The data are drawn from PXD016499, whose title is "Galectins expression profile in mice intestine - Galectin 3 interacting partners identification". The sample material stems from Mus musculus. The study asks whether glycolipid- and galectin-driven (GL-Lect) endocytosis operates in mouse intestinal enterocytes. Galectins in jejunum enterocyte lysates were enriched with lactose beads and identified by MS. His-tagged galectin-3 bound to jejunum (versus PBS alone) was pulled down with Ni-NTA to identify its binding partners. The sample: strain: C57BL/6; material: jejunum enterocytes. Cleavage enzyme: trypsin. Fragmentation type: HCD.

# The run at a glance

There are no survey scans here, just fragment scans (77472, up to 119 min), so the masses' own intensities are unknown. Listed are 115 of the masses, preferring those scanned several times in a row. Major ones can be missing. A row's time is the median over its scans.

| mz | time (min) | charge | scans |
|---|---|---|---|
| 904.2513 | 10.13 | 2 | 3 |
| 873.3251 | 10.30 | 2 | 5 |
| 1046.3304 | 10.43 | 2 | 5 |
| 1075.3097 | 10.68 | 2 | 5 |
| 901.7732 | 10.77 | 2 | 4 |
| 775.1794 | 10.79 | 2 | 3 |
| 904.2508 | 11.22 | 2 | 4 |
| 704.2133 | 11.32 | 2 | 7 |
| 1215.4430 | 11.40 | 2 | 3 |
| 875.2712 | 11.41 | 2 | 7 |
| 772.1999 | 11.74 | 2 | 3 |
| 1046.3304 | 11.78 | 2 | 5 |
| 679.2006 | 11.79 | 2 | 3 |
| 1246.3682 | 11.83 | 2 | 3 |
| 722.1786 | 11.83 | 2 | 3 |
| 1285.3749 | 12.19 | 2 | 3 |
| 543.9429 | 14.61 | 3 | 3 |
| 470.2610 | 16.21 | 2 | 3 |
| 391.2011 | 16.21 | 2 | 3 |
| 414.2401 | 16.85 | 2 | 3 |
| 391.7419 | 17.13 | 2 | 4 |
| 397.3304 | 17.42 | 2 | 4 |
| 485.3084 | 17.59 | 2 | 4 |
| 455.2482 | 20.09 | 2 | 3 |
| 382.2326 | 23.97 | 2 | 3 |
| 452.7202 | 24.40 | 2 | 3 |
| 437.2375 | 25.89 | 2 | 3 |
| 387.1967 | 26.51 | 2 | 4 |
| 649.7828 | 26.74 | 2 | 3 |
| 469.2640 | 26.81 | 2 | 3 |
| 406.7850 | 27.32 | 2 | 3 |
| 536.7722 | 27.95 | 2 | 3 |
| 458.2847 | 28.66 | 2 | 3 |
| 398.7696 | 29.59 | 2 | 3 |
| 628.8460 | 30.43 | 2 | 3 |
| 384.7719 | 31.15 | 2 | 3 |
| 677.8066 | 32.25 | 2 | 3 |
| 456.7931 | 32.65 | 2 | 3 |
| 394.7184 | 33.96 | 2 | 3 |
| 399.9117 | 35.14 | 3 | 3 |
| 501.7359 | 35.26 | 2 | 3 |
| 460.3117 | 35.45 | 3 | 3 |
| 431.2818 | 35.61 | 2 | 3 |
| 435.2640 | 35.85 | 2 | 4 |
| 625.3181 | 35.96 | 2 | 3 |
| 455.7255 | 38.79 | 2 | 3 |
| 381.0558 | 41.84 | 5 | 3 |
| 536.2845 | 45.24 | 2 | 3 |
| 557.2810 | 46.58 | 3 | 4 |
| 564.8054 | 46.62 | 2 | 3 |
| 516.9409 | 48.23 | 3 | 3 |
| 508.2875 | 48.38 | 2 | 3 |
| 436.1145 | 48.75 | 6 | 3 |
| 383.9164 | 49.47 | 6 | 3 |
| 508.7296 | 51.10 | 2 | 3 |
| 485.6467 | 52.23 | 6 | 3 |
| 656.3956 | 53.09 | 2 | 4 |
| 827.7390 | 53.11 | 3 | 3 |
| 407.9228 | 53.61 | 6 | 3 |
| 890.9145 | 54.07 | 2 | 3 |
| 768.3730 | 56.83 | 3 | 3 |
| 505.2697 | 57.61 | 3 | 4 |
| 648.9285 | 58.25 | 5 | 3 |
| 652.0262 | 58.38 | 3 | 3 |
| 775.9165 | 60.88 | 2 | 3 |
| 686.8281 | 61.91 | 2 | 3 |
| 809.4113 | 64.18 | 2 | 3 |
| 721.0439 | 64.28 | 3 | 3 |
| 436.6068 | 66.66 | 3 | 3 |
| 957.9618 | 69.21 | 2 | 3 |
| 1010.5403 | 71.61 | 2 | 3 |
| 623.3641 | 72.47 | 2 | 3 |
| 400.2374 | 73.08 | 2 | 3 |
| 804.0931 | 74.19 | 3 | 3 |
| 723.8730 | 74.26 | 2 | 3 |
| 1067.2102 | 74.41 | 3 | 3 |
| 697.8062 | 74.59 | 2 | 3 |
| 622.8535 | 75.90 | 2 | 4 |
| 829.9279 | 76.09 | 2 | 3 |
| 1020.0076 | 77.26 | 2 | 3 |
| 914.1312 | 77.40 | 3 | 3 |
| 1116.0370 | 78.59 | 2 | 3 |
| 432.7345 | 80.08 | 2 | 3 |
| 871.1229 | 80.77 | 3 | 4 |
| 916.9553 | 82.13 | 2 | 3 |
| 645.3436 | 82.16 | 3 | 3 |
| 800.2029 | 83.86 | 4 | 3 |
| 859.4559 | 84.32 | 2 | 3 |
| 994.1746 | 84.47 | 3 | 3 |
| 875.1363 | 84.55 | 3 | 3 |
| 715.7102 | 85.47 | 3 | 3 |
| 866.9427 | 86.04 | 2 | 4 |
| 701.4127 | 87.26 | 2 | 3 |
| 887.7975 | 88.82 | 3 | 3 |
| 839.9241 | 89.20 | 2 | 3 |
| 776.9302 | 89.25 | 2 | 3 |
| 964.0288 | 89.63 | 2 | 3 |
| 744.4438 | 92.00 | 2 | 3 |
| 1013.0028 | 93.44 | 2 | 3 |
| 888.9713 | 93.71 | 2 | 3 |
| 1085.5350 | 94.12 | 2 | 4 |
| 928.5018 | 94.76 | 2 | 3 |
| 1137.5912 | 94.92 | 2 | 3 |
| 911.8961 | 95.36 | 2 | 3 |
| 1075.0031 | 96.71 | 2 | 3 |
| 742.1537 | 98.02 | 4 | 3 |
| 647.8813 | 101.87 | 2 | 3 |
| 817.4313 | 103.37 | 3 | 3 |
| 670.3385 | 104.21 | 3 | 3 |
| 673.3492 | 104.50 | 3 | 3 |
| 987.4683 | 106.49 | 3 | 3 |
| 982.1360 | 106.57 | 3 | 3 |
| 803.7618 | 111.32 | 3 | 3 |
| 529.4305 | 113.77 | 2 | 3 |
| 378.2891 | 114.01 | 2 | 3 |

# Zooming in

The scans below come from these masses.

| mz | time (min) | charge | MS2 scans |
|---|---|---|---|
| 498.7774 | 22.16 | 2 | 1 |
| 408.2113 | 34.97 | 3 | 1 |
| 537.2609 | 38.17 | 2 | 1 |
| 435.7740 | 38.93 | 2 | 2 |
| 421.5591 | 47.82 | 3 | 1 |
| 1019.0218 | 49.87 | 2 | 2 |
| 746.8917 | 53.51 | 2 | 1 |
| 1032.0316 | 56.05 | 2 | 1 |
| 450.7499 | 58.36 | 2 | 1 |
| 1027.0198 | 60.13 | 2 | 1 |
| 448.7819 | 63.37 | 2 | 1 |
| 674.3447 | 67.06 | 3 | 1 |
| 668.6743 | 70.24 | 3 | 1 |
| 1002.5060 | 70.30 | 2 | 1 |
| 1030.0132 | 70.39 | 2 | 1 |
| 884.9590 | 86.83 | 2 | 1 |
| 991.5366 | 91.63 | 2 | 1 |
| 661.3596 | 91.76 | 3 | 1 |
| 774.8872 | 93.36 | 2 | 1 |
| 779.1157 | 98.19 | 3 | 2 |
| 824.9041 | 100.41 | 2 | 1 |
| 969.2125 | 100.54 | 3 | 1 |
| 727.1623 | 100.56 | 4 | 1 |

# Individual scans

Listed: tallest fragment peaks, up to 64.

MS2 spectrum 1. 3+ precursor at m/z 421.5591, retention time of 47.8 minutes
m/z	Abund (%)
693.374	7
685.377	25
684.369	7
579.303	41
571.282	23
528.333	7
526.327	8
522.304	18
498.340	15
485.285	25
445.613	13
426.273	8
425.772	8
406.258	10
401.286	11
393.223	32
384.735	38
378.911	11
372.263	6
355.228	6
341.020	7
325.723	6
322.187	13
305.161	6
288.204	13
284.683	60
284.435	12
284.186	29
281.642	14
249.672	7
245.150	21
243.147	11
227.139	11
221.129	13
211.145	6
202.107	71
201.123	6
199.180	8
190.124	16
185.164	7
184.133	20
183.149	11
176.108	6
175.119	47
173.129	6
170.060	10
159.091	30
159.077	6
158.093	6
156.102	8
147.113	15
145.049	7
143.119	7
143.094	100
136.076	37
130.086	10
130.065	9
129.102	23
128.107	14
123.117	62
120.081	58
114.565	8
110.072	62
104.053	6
Likeliest peptide: KQGEGAIWAFR
Confidence: 99%
Explained peaks:
b2-H2O(2+)	120.08
y1-NH3	158.09
imm W	159.09
y1	175.12
y4-NH3(2+)	281.64
y2-NH3	305.16
y2	322.19
y3	393.22
b6	571.28
y4	579.30
b7	684.37

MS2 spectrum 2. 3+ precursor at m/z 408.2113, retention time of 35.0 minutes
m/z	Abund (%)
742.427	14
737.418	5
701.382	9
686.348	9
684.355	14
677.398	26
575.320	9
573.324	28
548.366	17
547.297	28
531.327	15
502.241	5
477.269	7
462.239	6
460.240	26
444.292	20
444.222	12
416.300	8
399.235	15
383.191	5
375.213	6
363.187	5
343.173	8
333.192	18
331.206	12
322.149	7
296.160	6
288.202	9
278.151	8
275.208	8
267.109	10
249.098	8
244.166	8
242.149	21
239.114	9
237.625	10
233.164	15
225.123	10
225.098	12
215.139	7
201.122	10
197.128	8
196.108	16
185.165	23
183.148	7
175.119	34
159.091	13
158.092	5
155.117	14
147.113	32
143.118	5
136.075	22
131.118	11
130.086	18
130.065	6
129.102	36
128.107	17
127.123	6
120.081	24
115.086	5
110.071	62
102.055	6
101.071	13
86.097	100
Likeliest peptide: SHPPTQLEWK
Confidence: 99%
Explained peaks:
imm L/I	86.10
imm Q	101.07
imm E	102.06
imm H	110.07
y1-H2O	129.10
y1-NH3	130.09
y1	147.11
imm W	159.09
b2	225.10
int PPT-H2O	278.15
int PPT	296.16
b3	322.15
y2	333.19
y3-H2O	444.22
y3	462.24
b5-H2O	502.24
y4	575.32
y5-NH3	686.35

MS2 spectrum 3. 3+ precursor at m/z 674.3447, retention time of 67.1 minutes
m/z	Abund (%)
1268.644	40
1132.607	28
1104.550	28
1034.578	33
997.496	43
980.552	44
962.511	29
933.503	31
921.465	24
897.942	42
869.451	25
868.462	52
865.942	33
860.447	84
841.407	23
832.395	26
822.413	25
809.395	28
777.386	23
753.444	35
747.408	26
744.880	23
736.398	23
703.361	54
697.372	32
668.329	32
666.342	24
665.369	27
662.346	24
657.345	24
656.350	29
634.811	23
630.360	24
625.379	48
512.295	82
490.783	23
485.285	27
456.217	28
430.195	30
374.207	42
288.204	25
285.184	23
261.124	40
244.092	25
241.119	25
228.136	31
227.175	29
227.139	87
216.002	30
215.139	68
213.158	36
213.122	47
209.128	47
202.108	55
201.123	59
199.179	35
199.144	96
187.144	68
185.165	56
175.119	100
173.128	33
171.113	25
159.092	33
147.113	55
Likeliest peptide: [Delta:H(2)C(2)]-ISIEM[Oxidation]HGTLEDQLSHLR
Confidence: 85%
Explained peaks:
y1	175.12
a2	199.14
b2-H2O	209.13
b2	227.14
y2	288.20
b8(2+)	456.22
y4	512.30
y5	625.38
p-H2O(3+)	668.33
y12(2+)	703.36
y6-NH3	736.40
y6	753.44
y14-H2O(2+)	832.40
y14(2+)	841.41
y15-CH4SO(2+)	865.94
y7	868.46
y15(2+)	897.94
y8	997.50
y11	1268.64

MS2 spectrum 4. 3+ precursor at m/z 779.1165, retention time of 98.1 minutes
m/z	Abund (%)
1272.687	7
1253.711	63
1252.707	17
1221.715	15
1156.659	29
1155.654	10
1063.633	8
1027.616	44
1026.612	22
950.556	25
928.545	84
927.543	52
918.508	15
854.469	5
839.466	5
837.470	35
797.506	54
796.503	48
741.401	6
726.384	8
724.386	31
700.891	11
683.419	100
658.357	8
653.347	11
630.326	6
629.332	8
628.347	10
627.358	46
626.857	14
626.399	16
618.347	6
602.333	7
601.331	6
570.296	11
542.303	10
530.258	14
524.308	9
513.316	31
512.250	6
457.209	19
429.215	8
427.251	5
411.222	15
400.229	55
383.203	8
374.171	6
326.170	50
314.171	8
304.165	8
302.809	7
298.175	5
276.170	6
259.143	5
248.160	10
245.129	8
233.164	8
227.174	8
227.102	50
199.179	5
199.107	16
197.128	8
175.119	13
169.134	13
Likeliest peptide: IFKPSPFTPVSALLLAEIYTK
Confidence: 99%
Explained peaks:
a2	233.16
y2	248.16
int TPV	298.18
int LAE	314.17
b7-H2O(2+)	400.23
y3	411.22
int LLAE	427.25
int PSPF	429.22
y4	524.31
int PSPFT	530.26
b11(2+)	601.33
b12-NH3(2+)	628.35
int PFTPVS	629.33
y5	653.35
y6	724.39
y7	837.47
b8	918.51
y8	950.56
y9	1063.63
y11	1221.72
b12	1272.69

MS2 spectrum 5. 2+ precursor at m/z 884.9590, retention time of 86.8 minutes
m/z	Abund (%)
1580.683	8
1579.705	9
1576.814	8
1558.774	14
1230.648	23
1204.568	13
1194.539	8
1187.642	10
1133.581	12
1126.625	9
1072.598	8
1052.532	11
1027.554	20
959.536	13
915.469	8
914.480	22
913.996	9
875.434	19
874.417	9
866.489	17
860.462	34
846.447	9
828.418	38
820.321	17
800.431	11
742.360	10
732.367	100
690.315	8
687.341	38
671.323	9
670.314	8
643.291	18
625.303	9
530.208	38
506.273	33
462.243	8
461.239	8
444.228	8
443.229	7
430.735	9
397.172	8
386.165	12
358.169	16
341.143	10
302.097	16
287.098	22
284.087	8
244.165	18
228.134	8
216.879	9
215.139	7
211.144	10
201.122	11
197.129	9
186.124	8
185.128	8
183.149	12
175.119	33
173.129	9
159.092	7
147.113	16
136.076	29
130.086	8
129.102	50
Likeliest peptide: [Acetyl]-DGSIDLVINLPNNNTK
Confidence: 90%
Explained peaks:
y1-H2O	129.10
y1-NH3	130.09
y1	147.11
b3-H2O	284.09
b3	302.10
b4-H2O	397.17
b5	530.21
b6	643.29
y6-NH3	670.31
y6	687.34
b7	742.36
y7	800.43
y8	914.48
y9	1027.55
y10	1126.63

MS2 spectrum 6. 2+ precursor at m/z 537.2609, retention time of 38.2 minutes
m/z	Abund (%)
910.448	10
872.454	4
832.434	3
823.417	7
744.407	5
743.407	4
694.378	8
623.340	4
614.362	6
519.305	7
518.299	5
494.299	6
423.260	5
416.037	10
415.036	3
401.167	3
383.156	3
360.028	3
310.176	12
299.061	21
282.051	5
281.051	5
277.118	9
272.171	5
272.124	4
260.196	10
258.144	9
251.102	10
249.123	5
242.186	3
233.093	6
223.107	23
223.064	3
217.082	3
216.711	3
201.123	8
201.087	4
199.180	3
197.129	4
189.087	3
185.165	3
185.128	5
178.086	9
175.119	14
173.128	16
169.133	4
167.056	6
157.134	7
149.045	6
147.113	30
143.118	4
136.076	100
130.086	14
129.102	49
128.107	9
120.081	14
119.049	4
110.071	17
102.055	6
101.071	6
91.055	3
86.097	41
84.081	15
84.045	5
Likeliest peptide: YSEAEALYK
Confidence: 99%
Explained peaks:
imm E-H2O	84.05
imm K-NH3	84.08
imm L/I	86.10
imm E	102.06
y1-H2O	129.10
y1-NH3	130.09
imm Y	136.08
y1	147.11
int AL-CO	157.13
int AL	185.13
int SE-CO	189.09
int EA	201.09
int SE	217.08
a2	223.11
b2-H2O	233.09
b2	251.10
int AEA	272.12
y2	310.18
int EAEA	401.17
y3	423.26
y4	494.30
y5	623.34
y6	694.38
y7	823.42
y8	910.45

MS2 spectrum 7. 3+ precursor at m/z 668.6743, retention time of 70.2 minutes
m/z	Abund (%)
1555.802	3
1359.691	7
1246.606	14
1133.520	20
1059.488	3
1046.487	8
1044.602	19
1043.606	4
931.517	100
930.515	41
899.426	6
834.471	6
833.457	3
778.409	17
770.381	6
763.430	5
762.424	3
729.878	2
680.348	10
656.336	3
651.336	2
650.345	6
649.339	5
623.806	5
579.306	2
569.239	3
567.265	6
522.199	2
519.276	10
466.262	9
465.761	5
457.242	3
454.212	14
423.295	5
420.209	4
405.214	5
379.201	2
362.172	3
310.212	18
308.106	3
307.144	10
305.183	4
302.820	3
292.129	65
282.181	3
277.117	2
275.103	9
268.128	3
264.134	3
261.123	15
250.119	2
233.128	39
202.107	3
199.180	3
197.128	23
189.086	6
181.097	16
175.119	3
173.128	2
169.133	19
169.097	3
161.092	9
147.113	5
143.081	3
Likeliest peptide: TSPYPVILSFENHVDSAK
Confidence: 99%
Explained peaks:
y1	147.11
a2	161.09
b2	189.09
b3-H2O	268.13
y3	305.18
int PVI	310.21
y4	420.21
int PVIL	423.30
int PYPV	457.24
y5	519.28
y10(2+)	567.27
y11(2+)	623.81
y6	656.34
y12(2+)	680.35
y13(2+)	729.88
y7	770.38
y14(2+)	778.41
y8	899.43
y9	1046.49
y10	1133.52
y11	1246.61
y12	1359.69
y14	1555.80
Probably co-isolated: YQIPALAQAGFR (2+), giving y1 175.12, b2 292.13, b3 405.21, y6 649.34, y7 762.42, y8 833.46, y9 930.52, y10 1043.61

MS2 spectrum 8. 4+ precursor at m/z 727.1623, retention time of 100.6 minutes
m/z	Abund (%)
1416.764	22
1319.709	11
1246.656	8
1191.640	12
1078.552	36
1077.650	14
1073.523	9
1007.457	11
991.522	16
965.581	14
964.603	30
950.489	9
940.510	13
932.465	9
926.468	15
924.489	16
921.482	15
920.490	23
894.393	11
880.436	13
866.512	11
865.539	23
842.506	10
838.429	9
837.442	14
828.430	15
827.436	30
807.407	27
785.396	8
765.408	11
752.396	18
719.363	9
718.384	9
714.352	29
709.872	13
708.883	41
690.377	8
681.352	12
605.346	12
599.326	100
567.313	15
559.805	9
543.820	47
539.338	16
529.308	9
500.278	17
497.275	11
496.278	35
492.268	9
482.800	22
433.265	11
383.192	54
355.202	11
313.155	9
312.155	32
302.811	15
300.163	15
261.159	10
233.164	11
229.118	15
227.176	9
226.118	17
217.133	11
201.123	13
Likeliest peptide: GVLRPGTALVLLEAQAATGFIIDPVNNR
Confidence: 90%
Explained peaks:
y5(2+)	300.16
int DPV	312.16
b9(2+)	433.27
b10(2+)	482.80
b11(2+)	539.34
y5	599.33
y6	714.35
y15-NH3(2+)	785.40
y7	827.44
b9	865.54
y8	940.51
b10	964.60

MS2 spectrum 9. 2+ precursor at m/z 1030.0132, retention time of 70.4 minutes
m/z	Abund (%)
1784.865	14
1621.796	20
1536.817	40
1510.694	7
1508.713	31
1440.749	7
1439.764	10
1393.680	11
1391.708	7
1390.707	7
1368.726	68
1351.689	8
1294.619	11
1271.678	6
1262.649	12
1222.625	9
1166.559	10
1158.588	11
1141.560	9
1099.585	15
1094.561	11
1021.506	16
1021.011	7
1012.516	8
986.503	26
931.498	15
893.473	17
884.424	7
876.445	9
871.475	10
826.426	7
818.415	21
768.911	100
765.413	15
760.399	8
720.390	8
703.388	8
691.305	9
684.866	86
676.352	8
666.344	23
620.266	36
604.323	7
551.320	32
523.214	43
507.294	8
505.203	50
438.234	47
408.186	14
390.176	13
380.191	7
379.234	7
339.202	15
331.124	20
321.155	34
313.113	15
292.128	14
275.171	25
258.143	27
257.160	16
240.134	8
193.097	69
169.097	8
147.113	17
Likeliest peptide: no peptide assigned

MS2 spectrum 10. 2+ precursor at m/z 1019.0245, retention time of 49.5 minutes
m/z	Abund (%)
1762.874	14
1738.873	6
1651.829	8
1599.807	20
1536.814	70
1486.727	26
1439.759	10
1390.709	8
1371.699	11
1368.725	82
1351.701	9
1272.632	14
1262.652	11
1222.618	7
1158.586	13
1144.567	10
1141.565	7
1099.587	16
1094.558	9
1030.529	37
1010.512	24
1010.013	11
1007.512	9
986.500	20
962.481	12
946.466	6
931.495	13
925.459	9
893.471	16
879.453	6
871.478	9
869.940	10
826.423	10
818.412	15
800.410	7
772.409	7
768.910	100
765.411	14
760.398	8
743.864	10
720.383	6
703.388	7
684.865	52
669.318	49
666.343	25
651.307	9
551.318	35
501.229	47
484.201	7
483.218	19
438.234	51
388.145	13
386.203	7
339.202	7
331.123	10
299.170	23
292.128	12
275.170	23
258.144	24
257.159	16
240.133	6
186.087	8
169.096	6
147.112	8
Likeliest peptide: LGQSDPAPLQHQVDIYQK
Confidence: 99%
Explained peaks:
y1	147.11
int PA	169.10
int GQ	186.09
y2-H2O	257.16
y2-NH3	258.14
y2	275.17
int YQ	292.13
b3	299.17
int QSD	331.12
int PLQ	339.20
b4	386.20
int GQSD	388.15
y3	438.23
b5-H2O	483.22
b5-NH3	484.20
b5	501.23
y4	551.32
b7-H2O	651.31
y5	666.34
b7	669.32
y11(2+)	684.87
int PLQHQV	703.39
y12(2+)	720.38
b14(2+)	743.86
y13-NH3(2+)	760.40
y6	765.41
y13(2+)	768.91
b15(2+)	800.41
y14(2+)	826.42
y15(2+)	869.94
b9	879.45
y7	893.47
y16-NH3(2+)	925.46
y17(2+)	962.48
b10	1007.51
p-H2O(2+)	1010.01
p-NH3(2+)	1010.51
y8	1030.53
y9-NH3	1141.57
b11	1144.57
y9	1158.59
b12	1272.63
y11-NH3	1351.70
y11	1368.73
b13	1371.70
y12	1439.76
b14	1486.73
y13	1536.81
b15	1599.81
y14	1651.83
y15	1738.87
b16	1762.87

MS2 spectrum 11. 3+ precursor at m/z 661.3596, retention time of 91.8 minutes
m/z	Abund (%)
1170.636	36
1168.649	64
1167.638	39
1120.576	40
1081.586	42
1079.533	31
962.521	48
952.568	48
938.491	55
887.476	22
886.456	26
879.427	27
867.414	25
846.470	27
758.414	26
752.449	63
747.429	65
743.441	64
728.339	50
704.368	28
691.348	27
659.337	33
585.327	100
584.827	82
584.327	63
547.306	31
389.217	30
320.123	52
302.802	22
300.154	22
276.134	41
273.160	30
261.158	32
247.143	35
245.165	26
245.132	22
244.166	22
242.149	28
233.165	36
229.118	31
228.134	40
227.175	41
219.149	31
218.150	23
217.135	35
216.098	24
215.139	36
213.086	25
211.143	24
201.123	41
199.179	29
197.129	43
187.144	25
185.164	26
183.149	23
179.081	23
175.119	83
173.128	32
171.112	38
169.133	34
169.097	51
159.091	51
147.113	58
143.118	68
Likeliest peptide: AVGAFLFGVSASQSLTDIAK
Confidence: 90%
Explained peaks:
a2	143.12
y1	147.11
b2	171.11
y2-NH3	201.12
y2	218.15
b3	228.13
y5	547.31
y7	747.43
y9	962.52
y11	1120.58

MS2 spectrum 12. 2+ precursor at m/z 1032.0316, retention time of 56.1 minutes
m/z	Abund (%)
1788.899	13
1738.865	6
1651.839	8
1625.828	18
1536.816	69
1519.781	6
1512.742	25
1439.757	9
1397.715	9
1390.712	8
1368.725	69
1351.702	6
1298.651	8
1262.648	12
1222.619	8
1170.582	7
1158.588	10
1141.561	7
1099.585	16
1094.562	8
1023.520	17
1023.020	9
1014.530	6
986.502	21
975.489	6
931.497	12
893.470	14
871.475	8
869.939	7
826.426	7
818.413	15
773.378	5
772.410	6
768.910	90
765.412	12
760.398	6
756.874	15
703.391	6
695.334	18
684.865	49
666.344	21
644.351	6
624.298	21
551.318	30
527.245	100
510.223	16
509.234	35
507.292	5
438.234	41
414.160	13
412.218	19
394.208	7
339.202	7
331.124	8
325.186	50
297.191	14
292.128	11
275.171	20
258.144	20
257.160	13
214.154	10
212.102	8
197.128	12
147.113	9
Compared with scan 10, the neutral mass is about 26.01 Da heavier. Shared peaks include scan 10's y11(2+), y12, y13, y13(2+), y14, y14(2+), y15 and y15(2+). Moved by the same mass: that scan's b3 to 325.19, b4 to 412.22, b5 to 527.25, b7 to 695.33, b11 to 1170.58.
Likeliest peptide: [Delta:H(2)C(2)]-LGQSDPAPLQHQVDIYQK
Confidence: 70%
Explained peaks:
y1	147.11
b2	197.13
y2-H2O	257.16
y2-NH3	258.14
y2	275.17
int YQ	292.13
a3	297.19
b3	325.19
int QSD	331.12
int PLQ	339.20
b4-H2O	394.21
b4	412.22
y3	438.23
int PAPLQ	507.29
b5-H2O	509.23
b5-NH3	510.22
b5	527.25
y4	551.32
b6	624.30
int PAPLQH	644.35
y5	666.34
y11(2+)	684.87
b7	695.33
int PLQHQV	703.39
b14(2+)	756.87
y13-NH3(2+)	760.40
y6	765.41
y13(2+)	768.91
y14(2+)	826.43
y15(2+)	869.94
y7	893.47
p-H2O(2+)	1023.02
p-NH3(2+)	1023.52
y9-NH3	1141.56
y9	1158.59
b11	1170.58
b12	1298.65
y11-NH3	1351.70
y11	1368.73
b13	1397.72
y12	1439.76
b14	1512.74
y13-NH3	1519.78
y13	1536.82
b15	1625.83
y14	1651.84
y15	1738.87
b16	1788.90

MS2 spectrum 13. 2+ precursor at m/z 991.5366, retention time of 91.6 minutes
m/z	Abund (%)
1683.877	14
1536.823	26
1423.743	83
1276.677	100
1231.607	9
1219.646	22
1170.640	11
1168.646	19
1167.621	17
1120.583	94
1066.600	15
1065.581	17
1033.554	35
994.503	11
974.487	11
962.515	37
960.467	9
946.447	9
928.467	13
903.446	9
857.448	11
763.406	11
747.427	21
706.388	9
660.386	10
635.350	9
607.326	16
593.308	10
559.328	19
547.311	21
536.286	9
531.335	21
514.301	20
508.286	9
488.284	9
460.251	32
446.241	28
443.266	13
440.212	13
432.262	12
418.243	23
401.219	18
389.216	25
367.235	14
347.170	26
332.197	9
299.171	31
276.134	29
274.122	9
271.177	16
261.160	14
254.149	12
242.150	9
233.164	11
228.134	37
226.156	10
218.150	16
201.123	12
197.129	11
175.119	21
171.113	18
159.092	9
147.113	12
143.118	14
The same neutral mass as scan 11, at another charge and at about the same time. Shared peaks include that scan's b2, b3, y1, y2, y5, y7, y9 and y11.
Likeliest peptide: AVGAFLFGVSASQSLTDIAK
Confidence: 99%
Explained peaks:
a2	143.12
y1	147.11
b2	171.11
y2-NH3	201.12
y2	218.15
b3	228.13
int FL-CO	233.16
int FL	261.16
a4	271.18
int GAF	276.13
b4	299.17
int AFL	332.20
int GAFL	389.22
a5	418.24
b5	446.24
y5	547.31
b6	559.33
y6	660.39
b7	706.39
y7	747.43
b8	763.41
y9	962.52
y10	1033.55
y11	1120.58
y12	1219.65
y13	1276.68
y14	1423.74
b16	1536.82
y16	1683.88

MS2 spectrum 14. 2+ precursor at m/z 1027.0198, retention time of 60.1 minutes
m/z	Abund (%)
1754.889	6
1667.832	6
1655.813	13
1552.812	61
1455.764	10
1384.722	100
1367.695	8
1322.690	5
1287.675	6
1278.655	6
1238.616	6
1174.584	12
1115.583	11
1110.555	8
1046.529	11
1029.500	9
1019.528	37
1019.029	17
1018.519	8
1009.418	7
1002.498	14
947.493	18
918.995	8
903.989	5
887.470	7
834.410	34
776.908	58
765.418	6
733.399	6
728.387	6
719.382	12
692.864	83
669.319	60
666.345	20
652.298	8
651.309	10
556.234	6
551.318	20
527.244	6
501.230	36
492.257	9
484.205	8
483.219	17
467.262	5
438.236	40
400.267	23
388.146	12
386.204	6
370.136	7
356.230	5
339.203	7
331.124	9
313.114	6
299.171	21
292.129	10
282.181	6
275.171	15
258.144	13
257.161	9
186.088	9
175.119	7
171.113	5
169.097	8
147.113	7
Against scan 10, this peptide measures about 15.99 Da heavier. Shared peaks include scan 10's b5, b7, y1, y2, y3, y4, y5 and y6. Moved by the same mass, divided by the ion's charge: that scan's y8 to 1046.53, y9 to 1174.58, y11 to 1384.72, y11(2+) to 692.86, y12 to 1455.76.
Likeliest peptide: LGQSDPAPLQH[Oxidation]QVDIYQK
Confidence: 75%
Explained peaks:
y1	147.11
int PA	169.10
b2	171.11
int GQ	186.09
y2-H2O	257.16
y2-NH3	258.14
y2	275.17
int APL	282.18
int YQ	292.13
b3	299.17
int QSD-H2O	313.11
int QSD	331.12
int PLQ	339.20
b4	386.20
int GQSD	388.15
y3	438.24
b5-H2O	483.22
b5-NH3	484.21
int PLQH[Oxidation]	492.26
b5	501.23
y4	551.32
b7-H2O	651.31
b7-NH3	652.30
y5	666.35
b7	669.32
y11(2+)	692.86
y12-H2O(2+)	719.38
y12(2+)	728.39
y6	765.42
y13(2+)	776.91
y8-NH3	1029.50
y8	1046.53
y9	1174.58
y10	1287.68
y11-NH3	1367.70
y11	1384.72
y12	1455.76
y13	1552.81
y14	1667.83

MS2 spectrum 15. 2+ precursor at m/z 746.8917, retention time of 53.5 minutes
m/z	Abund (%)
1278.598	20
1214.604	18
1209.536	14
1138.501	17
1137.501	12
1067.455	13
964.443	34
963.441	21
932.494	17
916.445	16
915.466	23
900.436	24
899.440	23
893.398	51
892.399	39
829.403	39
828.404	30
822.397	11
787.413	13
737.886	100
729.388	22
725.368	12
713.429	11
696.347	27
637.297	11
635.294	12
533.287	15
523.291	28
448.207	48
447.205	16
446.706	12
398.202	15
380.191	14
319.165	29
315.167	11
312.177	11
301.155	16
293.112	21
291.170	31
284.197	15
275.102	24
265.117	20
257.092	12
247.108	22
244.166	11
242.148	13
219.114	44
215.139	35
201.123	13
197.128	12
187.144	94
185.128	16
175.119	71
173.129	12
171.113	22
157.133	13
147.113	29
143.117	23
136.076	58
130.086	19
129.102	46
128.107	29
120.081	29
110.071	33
Likeliest peptide: [Acetyl]-LYEIGAGTSEVRR
Confidence: 35%
Explained peaks:
a1	128.11
imm Y	136.08
y1	175.12
int IGA	242.15
a2	291.17
b2-H2O	301.16
b2	319.17
b3	448.21
y10(2+)	523.29
p-H2O(2+)	737.89
b8-H2O	829.40
y9-NH3	915.47
b9-H2O	916.45
y9	932.49

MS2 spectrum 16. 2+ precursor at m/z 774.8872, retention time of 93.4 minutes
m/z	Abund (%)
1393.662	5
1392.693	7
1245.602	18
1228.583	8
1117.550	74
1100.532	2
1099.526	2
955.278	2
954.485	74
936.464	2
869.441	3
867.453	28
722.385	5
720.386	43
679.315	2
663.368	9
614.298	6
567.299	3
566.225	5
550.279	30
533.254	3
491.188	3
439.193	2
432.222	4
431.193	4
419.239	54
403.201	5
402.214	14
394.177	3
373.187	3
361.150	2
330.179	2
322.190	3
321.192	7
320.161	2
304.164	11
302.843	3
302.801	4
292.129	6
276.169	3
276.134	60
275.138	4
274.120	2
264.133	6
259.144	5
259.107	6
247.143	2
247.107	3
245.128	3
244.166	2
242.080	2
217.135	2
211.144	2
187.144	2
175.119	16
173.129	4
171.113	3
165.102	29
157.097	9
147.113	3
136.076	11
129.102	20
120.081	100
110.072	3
Likeliest peptide: GVFQYSFGLMPFR
Confidence: 99%
Explained peaks:
imm F	120.08
a2	129.10
imm Y	136.08
b2	157.10
int GL	171.11
y1	175.12
int PF-CO	217.14
int PF	245.13
int VF	247.14
int QY-CO	264.13
int FQ	276.13
a3	276.17
int QY	292.13
b3	304.16
y2	322.19
y3-NH3	402.21
y3	419.24
b4	432.22
y4-NH3	533.25
y4	550.28
y10-H2O(2+)	614.30
y5	663.37
y6	720.39
y7	867.45
y8-H2O	936.46
y8	954.49
y9-H2O	1099.53
y9-NH3	1100.53
y9	1117.55
y10-NH3	1228.58
y10	1245.60

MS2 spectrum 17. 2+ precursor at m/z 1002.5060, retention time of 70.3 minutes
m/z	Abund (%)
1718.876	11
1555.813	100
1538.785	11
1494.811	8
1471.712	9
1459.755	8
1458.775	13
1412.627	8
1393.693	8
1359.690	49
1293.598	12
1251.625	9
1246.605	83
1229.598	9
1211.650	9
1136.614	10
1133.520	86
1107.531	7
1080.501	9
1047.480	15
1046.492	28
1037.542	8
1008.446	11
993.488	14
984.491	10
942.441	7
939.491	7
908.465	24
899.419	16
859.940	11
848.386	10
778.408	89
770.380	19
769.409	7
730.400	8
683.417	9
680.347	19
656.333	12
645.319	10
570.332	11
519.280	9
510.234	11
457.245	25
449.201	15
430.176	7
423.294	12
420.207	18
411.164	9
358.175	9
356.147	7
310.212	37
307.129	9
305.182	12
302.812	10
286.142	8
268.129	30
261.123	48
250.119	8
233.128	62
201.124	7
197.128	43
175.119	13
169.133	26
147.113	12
The same neutral mass as scan 7, at another charge and at about the same time. The peaks in common include that scan's y8, y9, y10, y11, y12, y12(2+), y14 and y14(2+).
Likeliest peptide: TSPYPVILSFENHVDSAK
Confidence: 99%
Explained peaks:
y1	147.11
int PV-CO	169.13
int PV	197.13
y2-NH3	201.12
int PY-CO	233.13
int PY	261.12
b3-H2O	268.13
b3	286.14
y3	305.18
int PVI	310.21
int PYP	358.18
y4	420.21
int PVIL	423.29
b4	449.20
int PYPV	457.25
y5	519.28
int PYPVI	570.33
b6	645.32
y6	656.33
y12(2+)	680.35
int PYPVIL	683.42
y14-H2O(2+)	769.41
y7	770.38
y14(2+)	778.41
y15(2+)	859.94
y8	899.42
y16(2+)	908.47
p-H2O(2+)	993.49
y9	1046.49
y10	1133.52
y11	1246.61
y12	1359.69
y13	1458.78
y14-NH3	1538.79
y14	1555.81
y15	1718.88

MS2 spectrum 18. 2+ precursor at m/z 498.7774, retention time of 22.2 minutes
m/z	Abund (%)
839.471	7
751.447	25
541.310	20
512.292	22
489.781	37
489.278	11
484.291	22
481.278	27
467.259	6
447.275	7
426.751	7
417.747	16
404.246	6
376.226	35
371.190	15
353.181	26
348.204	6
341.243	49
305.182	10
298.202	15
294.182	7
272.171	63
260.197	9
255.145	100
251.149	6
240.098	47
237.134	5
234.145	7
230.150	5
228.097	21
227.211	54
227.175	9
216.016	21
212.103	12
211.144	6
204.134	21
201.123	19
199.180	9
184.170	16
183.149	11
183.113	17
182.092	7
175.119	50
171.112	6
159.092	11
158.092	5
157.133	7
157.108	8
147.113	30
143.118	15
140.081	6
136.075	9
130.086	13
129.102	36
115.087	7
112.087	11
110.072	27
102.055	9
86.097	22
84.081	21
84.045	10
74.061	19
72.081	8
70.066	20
Likeliest peptide: GSTPLHVASK
Confidence: 99%
Explained peaks:
imm P	70.07
imm V	72.08
imm T	74.06
imm K-NH3	84.08
imm L/I	86.10
imm H	110.07
y1-H2O	129.10
y1-NH3	130.09
y1	147.11
b3-H2O	228.10
y2	234.15
y3	305.18
int PLH	348.20
y7(2+)	376.23
y4	404.25
y8-H2O(2+)	417.75
y8(2+)	426.75
int PLHV	447.28
y5	541.31
y7	751.45

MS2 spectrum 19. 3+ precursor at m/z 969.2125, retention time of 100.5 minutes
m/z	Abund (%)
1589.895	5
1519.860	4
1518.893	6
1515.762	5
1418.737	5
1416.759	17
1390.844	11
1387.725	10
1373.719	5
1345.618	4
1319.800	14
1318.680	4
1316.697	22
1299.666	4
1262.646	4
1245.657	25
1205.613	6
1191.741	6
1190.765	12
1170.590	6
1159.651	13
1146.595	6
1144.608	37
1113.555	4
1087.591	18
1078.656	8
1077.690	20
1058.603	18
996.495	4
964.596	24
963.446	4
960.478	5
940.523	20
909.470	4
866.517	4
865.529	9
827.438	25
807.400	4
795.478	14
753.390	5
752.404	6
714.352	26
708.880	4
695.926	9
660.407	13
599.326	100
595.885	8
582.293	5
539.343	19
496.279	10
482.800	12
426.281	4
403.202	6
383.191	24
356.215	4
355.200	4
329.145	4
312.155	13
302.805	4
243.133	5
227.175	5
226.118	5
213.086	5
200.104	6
Same neutral mass as scan 8, in a different charge state and at about the same time. The peaks in common include that scan's b9, b10, b10(2+), b11(2+), y5, y6, y7 and y8.
Likeliest peptide: GVLRPGTALVLLEAQAATGFIIDPVNNR
Confidence: 99%
Explained peaks:
int AQ	200.10
int DP	213.09
int LL	227.18
int LE	243.13
int DPV	312.16
int EAQ	329.15
int LLE	356.22
y3	403.20
b4	426.28
b10(2+)	482.80
b11(2+)	539.34
y5-NH3	582.29
b12(2+)	595.89
y5	599.33
b13(2+)	660.41
b14(2+)	695.93
y6	714.35
b16(2+)	795.48
y7	827.44
b9	865.53
y8	940.52
b10	964.60
b11	1077.69
y9	1087.59
y10	1144.61
b12	1190.77
y11	1245.66
y12-NH3	1299.67
y12	1316.70
b13	1319.80
y13	1387.73
b14	1390.84
b15	1518.89

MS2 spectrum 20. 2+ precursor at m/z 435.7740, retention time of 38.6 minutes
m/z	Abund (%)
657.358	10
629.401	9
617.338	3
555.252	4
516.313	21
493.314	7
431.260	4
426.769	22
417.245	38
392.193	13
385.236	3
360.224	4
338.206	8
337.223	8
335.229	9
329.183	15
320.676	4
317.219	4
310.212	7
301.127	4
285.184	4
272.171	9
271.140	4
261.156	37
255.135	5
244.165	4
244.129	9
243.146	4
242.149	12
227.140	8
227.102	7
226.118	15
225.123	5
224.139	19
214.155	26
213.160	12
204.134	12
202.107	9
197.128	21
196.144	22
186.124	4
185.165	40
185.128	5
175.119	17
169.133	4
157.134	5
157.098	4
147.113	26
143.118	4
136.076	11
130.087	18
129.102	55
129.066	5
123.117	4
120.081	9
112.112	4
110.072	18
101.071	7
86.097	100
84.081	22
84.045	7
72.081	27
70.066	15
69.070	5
Likeliest peptide: QLIVGVNK
Confidence: 75%
Lower-ranked matches: QILVGVNK (prob. 25%)
Explained peaks (best match):
imm V	72.08
imm Q-NH3	84.05
imm K-NH3	84.08
imm L/I	86.10
a1	101.07
y1-H2O	129.10
y1-NH3	130.09
y1	147.11
int VG	157.10
int IV-CO	185.17
int IV	213.16
a2	214.16
b2-H2O	224.14
b2-NH3	225.12
b2	242.15
y2-H2O	243.15
y2-NH3	244.13
y2	261.16
int GVN	271.14
b3-H2O	337.22
b3-NH3	338.21
y3	360.22
y4	417.25
p-H2O(2+)	426.77
b5-H2O	493.31
y5	516.31
y6	629.40

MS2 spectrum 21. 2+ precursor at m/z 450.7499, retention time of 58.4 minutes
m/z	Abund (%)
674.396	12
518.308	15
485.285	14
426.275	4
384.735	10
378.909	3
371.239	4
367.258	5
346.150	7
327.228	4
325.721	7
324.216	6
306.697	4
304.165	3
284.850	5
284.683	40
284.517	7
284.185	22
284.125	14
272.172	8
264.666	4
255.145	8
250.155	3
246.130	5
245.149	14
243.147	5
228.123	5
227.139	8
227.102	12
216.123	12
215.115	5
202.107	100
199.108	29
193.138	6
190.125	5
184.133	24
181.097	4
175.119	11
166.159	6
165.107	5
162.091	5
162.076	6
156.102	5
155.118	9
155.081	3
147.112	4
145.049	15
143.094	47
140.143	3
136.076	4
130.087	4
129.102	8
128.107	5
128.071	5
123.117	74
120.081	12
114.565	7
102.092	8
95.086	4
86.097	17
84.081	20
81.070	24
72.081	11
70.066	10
Likeliest peptide: [Delta:H(2)C(2)]-EAGVFVPR
Confidence: 70%
Explained peaks:
imm P	70.07
imm V	72.08
imm F	120.08
a1	128.07
y1	175.12
a2	199.11
b2	227.10
y2-NH3	255.15
y2	272.17
b3	284.13
y3	371.24
y4	518.31
y6	674.40

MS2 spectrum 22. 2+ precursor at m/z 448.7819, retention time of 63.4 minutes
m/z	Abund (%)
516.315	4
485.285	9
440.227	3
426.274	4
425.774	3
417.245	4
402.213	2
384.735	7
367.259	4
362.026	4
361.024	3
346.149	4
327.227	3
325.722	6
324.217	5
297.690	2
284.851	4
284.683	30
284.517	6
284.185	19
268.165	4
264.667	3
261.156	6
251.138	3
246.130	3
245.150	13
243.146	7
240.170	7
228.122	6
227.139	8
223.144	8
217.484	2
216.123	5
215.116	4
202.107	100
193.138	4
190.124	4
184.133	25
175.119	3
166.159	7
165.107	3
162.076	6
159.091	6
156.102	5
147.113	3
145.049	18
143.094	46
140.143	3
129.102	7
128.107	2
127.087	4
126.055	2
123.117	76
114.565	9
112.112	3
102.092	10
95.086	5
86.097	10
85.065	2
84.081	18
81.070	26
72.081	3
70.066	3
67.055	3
Likeliest peptide: [Delta:H(2)C(2)]-QLIVGVNK
Confidence: 40%
Explained peaks:
imm V	72.08
imm K-NH3	84.08
imm L/I	86.10
a1	127.09
y1-H2O	129.10
y1	147.11
a2	240.17
y2-H2O	243.15
b2-NH3	251.14
y2	261.16
b2	268.17
y4	417.25
y5	516.32

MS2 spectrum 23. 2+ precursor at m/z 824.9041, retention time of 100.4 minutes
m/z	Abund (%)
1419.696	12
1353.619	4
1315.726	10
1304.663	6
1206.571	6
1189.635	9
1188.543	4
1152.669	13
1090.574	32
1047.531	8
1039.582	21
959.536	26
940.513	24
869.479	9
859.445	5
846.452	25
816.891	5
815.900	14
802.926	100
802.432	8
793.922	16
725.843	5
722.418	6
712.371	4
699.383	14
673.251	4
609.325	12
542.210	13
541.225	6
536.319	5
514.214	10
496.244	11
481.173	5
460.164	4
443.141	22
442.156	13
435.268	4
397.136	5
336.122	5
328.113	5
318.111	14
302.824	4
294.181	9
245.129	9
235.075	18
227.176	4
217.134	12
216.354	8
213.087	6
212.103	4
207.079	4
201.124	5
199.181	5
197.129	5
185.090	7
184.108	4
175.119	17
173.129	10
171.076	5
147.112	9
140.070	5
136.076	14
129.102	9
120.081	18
Likeliest peptide: QTDDVMLFYTIFR
Confidence: 99%
Explained peaks:
imm F	120.08
imm Y	136.08
y1	175.12
b2-H2O	212.10
b2-NH3	213.09
b3-NH3	328.11
y3	435.27
b4-H2O	442.16
b4-NH3	443.14
b4	460.16
y4	536.32
b5-H2O	541.23
b5-NH3	542.21
b6-NH3	673.25
y5	699.38
p-H2O(2+)	815.90
y6	846.45
y7	959.54
y8	1090.57
y9	1189.64
y10	1304.66
y11	1419.70

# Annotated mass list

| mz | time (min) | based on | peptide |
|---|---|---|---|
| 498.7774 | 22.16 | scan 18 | GSTPLHVASK |
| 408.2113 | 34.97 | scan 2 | SHPPTQLEWK |
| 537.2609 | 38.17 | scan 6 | YSEAEALYK |
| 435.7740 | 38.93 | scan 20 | QLIVGVNK (I or L uncertain) |
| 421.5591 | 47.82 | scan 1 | KQGEGAIWAFR |
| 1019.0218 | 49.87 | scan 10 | LGQSDPAPLQHQVDIYQK |
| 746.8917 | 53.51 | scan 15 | [Acetyl]-LYEIGAGTSEVRR (only a guess) |
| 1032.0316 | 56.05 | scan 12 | [Delta:H(2)C(2)]-LGQSDPAPLQHQVDIYQK (uncertain) |
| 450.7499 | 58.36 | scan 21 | [Delta:H(2)C(2)]-EAGVFVPR (uncertain) |
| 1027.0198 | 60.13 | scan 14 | LGQSDPAPLQH[Oxidation]QVDIYQK (uncertain) |
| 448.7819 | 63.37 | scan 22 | [Delta:H(2)C(2)]-QLIVGVNK (only a guess) |
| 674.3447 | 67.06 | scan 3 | [Delta:H(2)C(2)]-ISIEM[Oxidation]HGTLEDQLSHLR |
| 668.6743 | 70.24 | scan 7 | TSPYPVILSFENHVDSAK |
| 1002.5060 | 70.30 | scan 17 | TSPYPVILSFENHVDSAK |
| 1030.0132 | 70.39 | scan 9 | unlabelled |
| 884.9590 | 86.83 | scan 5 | [Acetyl]-DGSIDLVINLPNNNTK |
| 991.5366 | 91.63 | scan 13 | AVGAFLFGVSASQSLTDIAK |
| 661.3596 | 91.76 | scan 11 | AVGAFLFGVSASQSLTDIAK |
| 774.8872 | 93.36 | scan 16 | GVFQYSFGLMPFR |
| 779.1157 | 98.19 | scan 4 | IFKPSPFTPVSALLLAEIYTK |
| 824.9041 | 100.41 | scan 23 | QTDDVMLFYTIFR |
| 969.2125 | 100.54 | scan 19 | GVLRPGTALVLLEAQAATGFIIDPVNNR |
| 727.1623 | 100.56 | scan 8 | GVLRPGTALVLLEAQAATGFIIDPVNNR |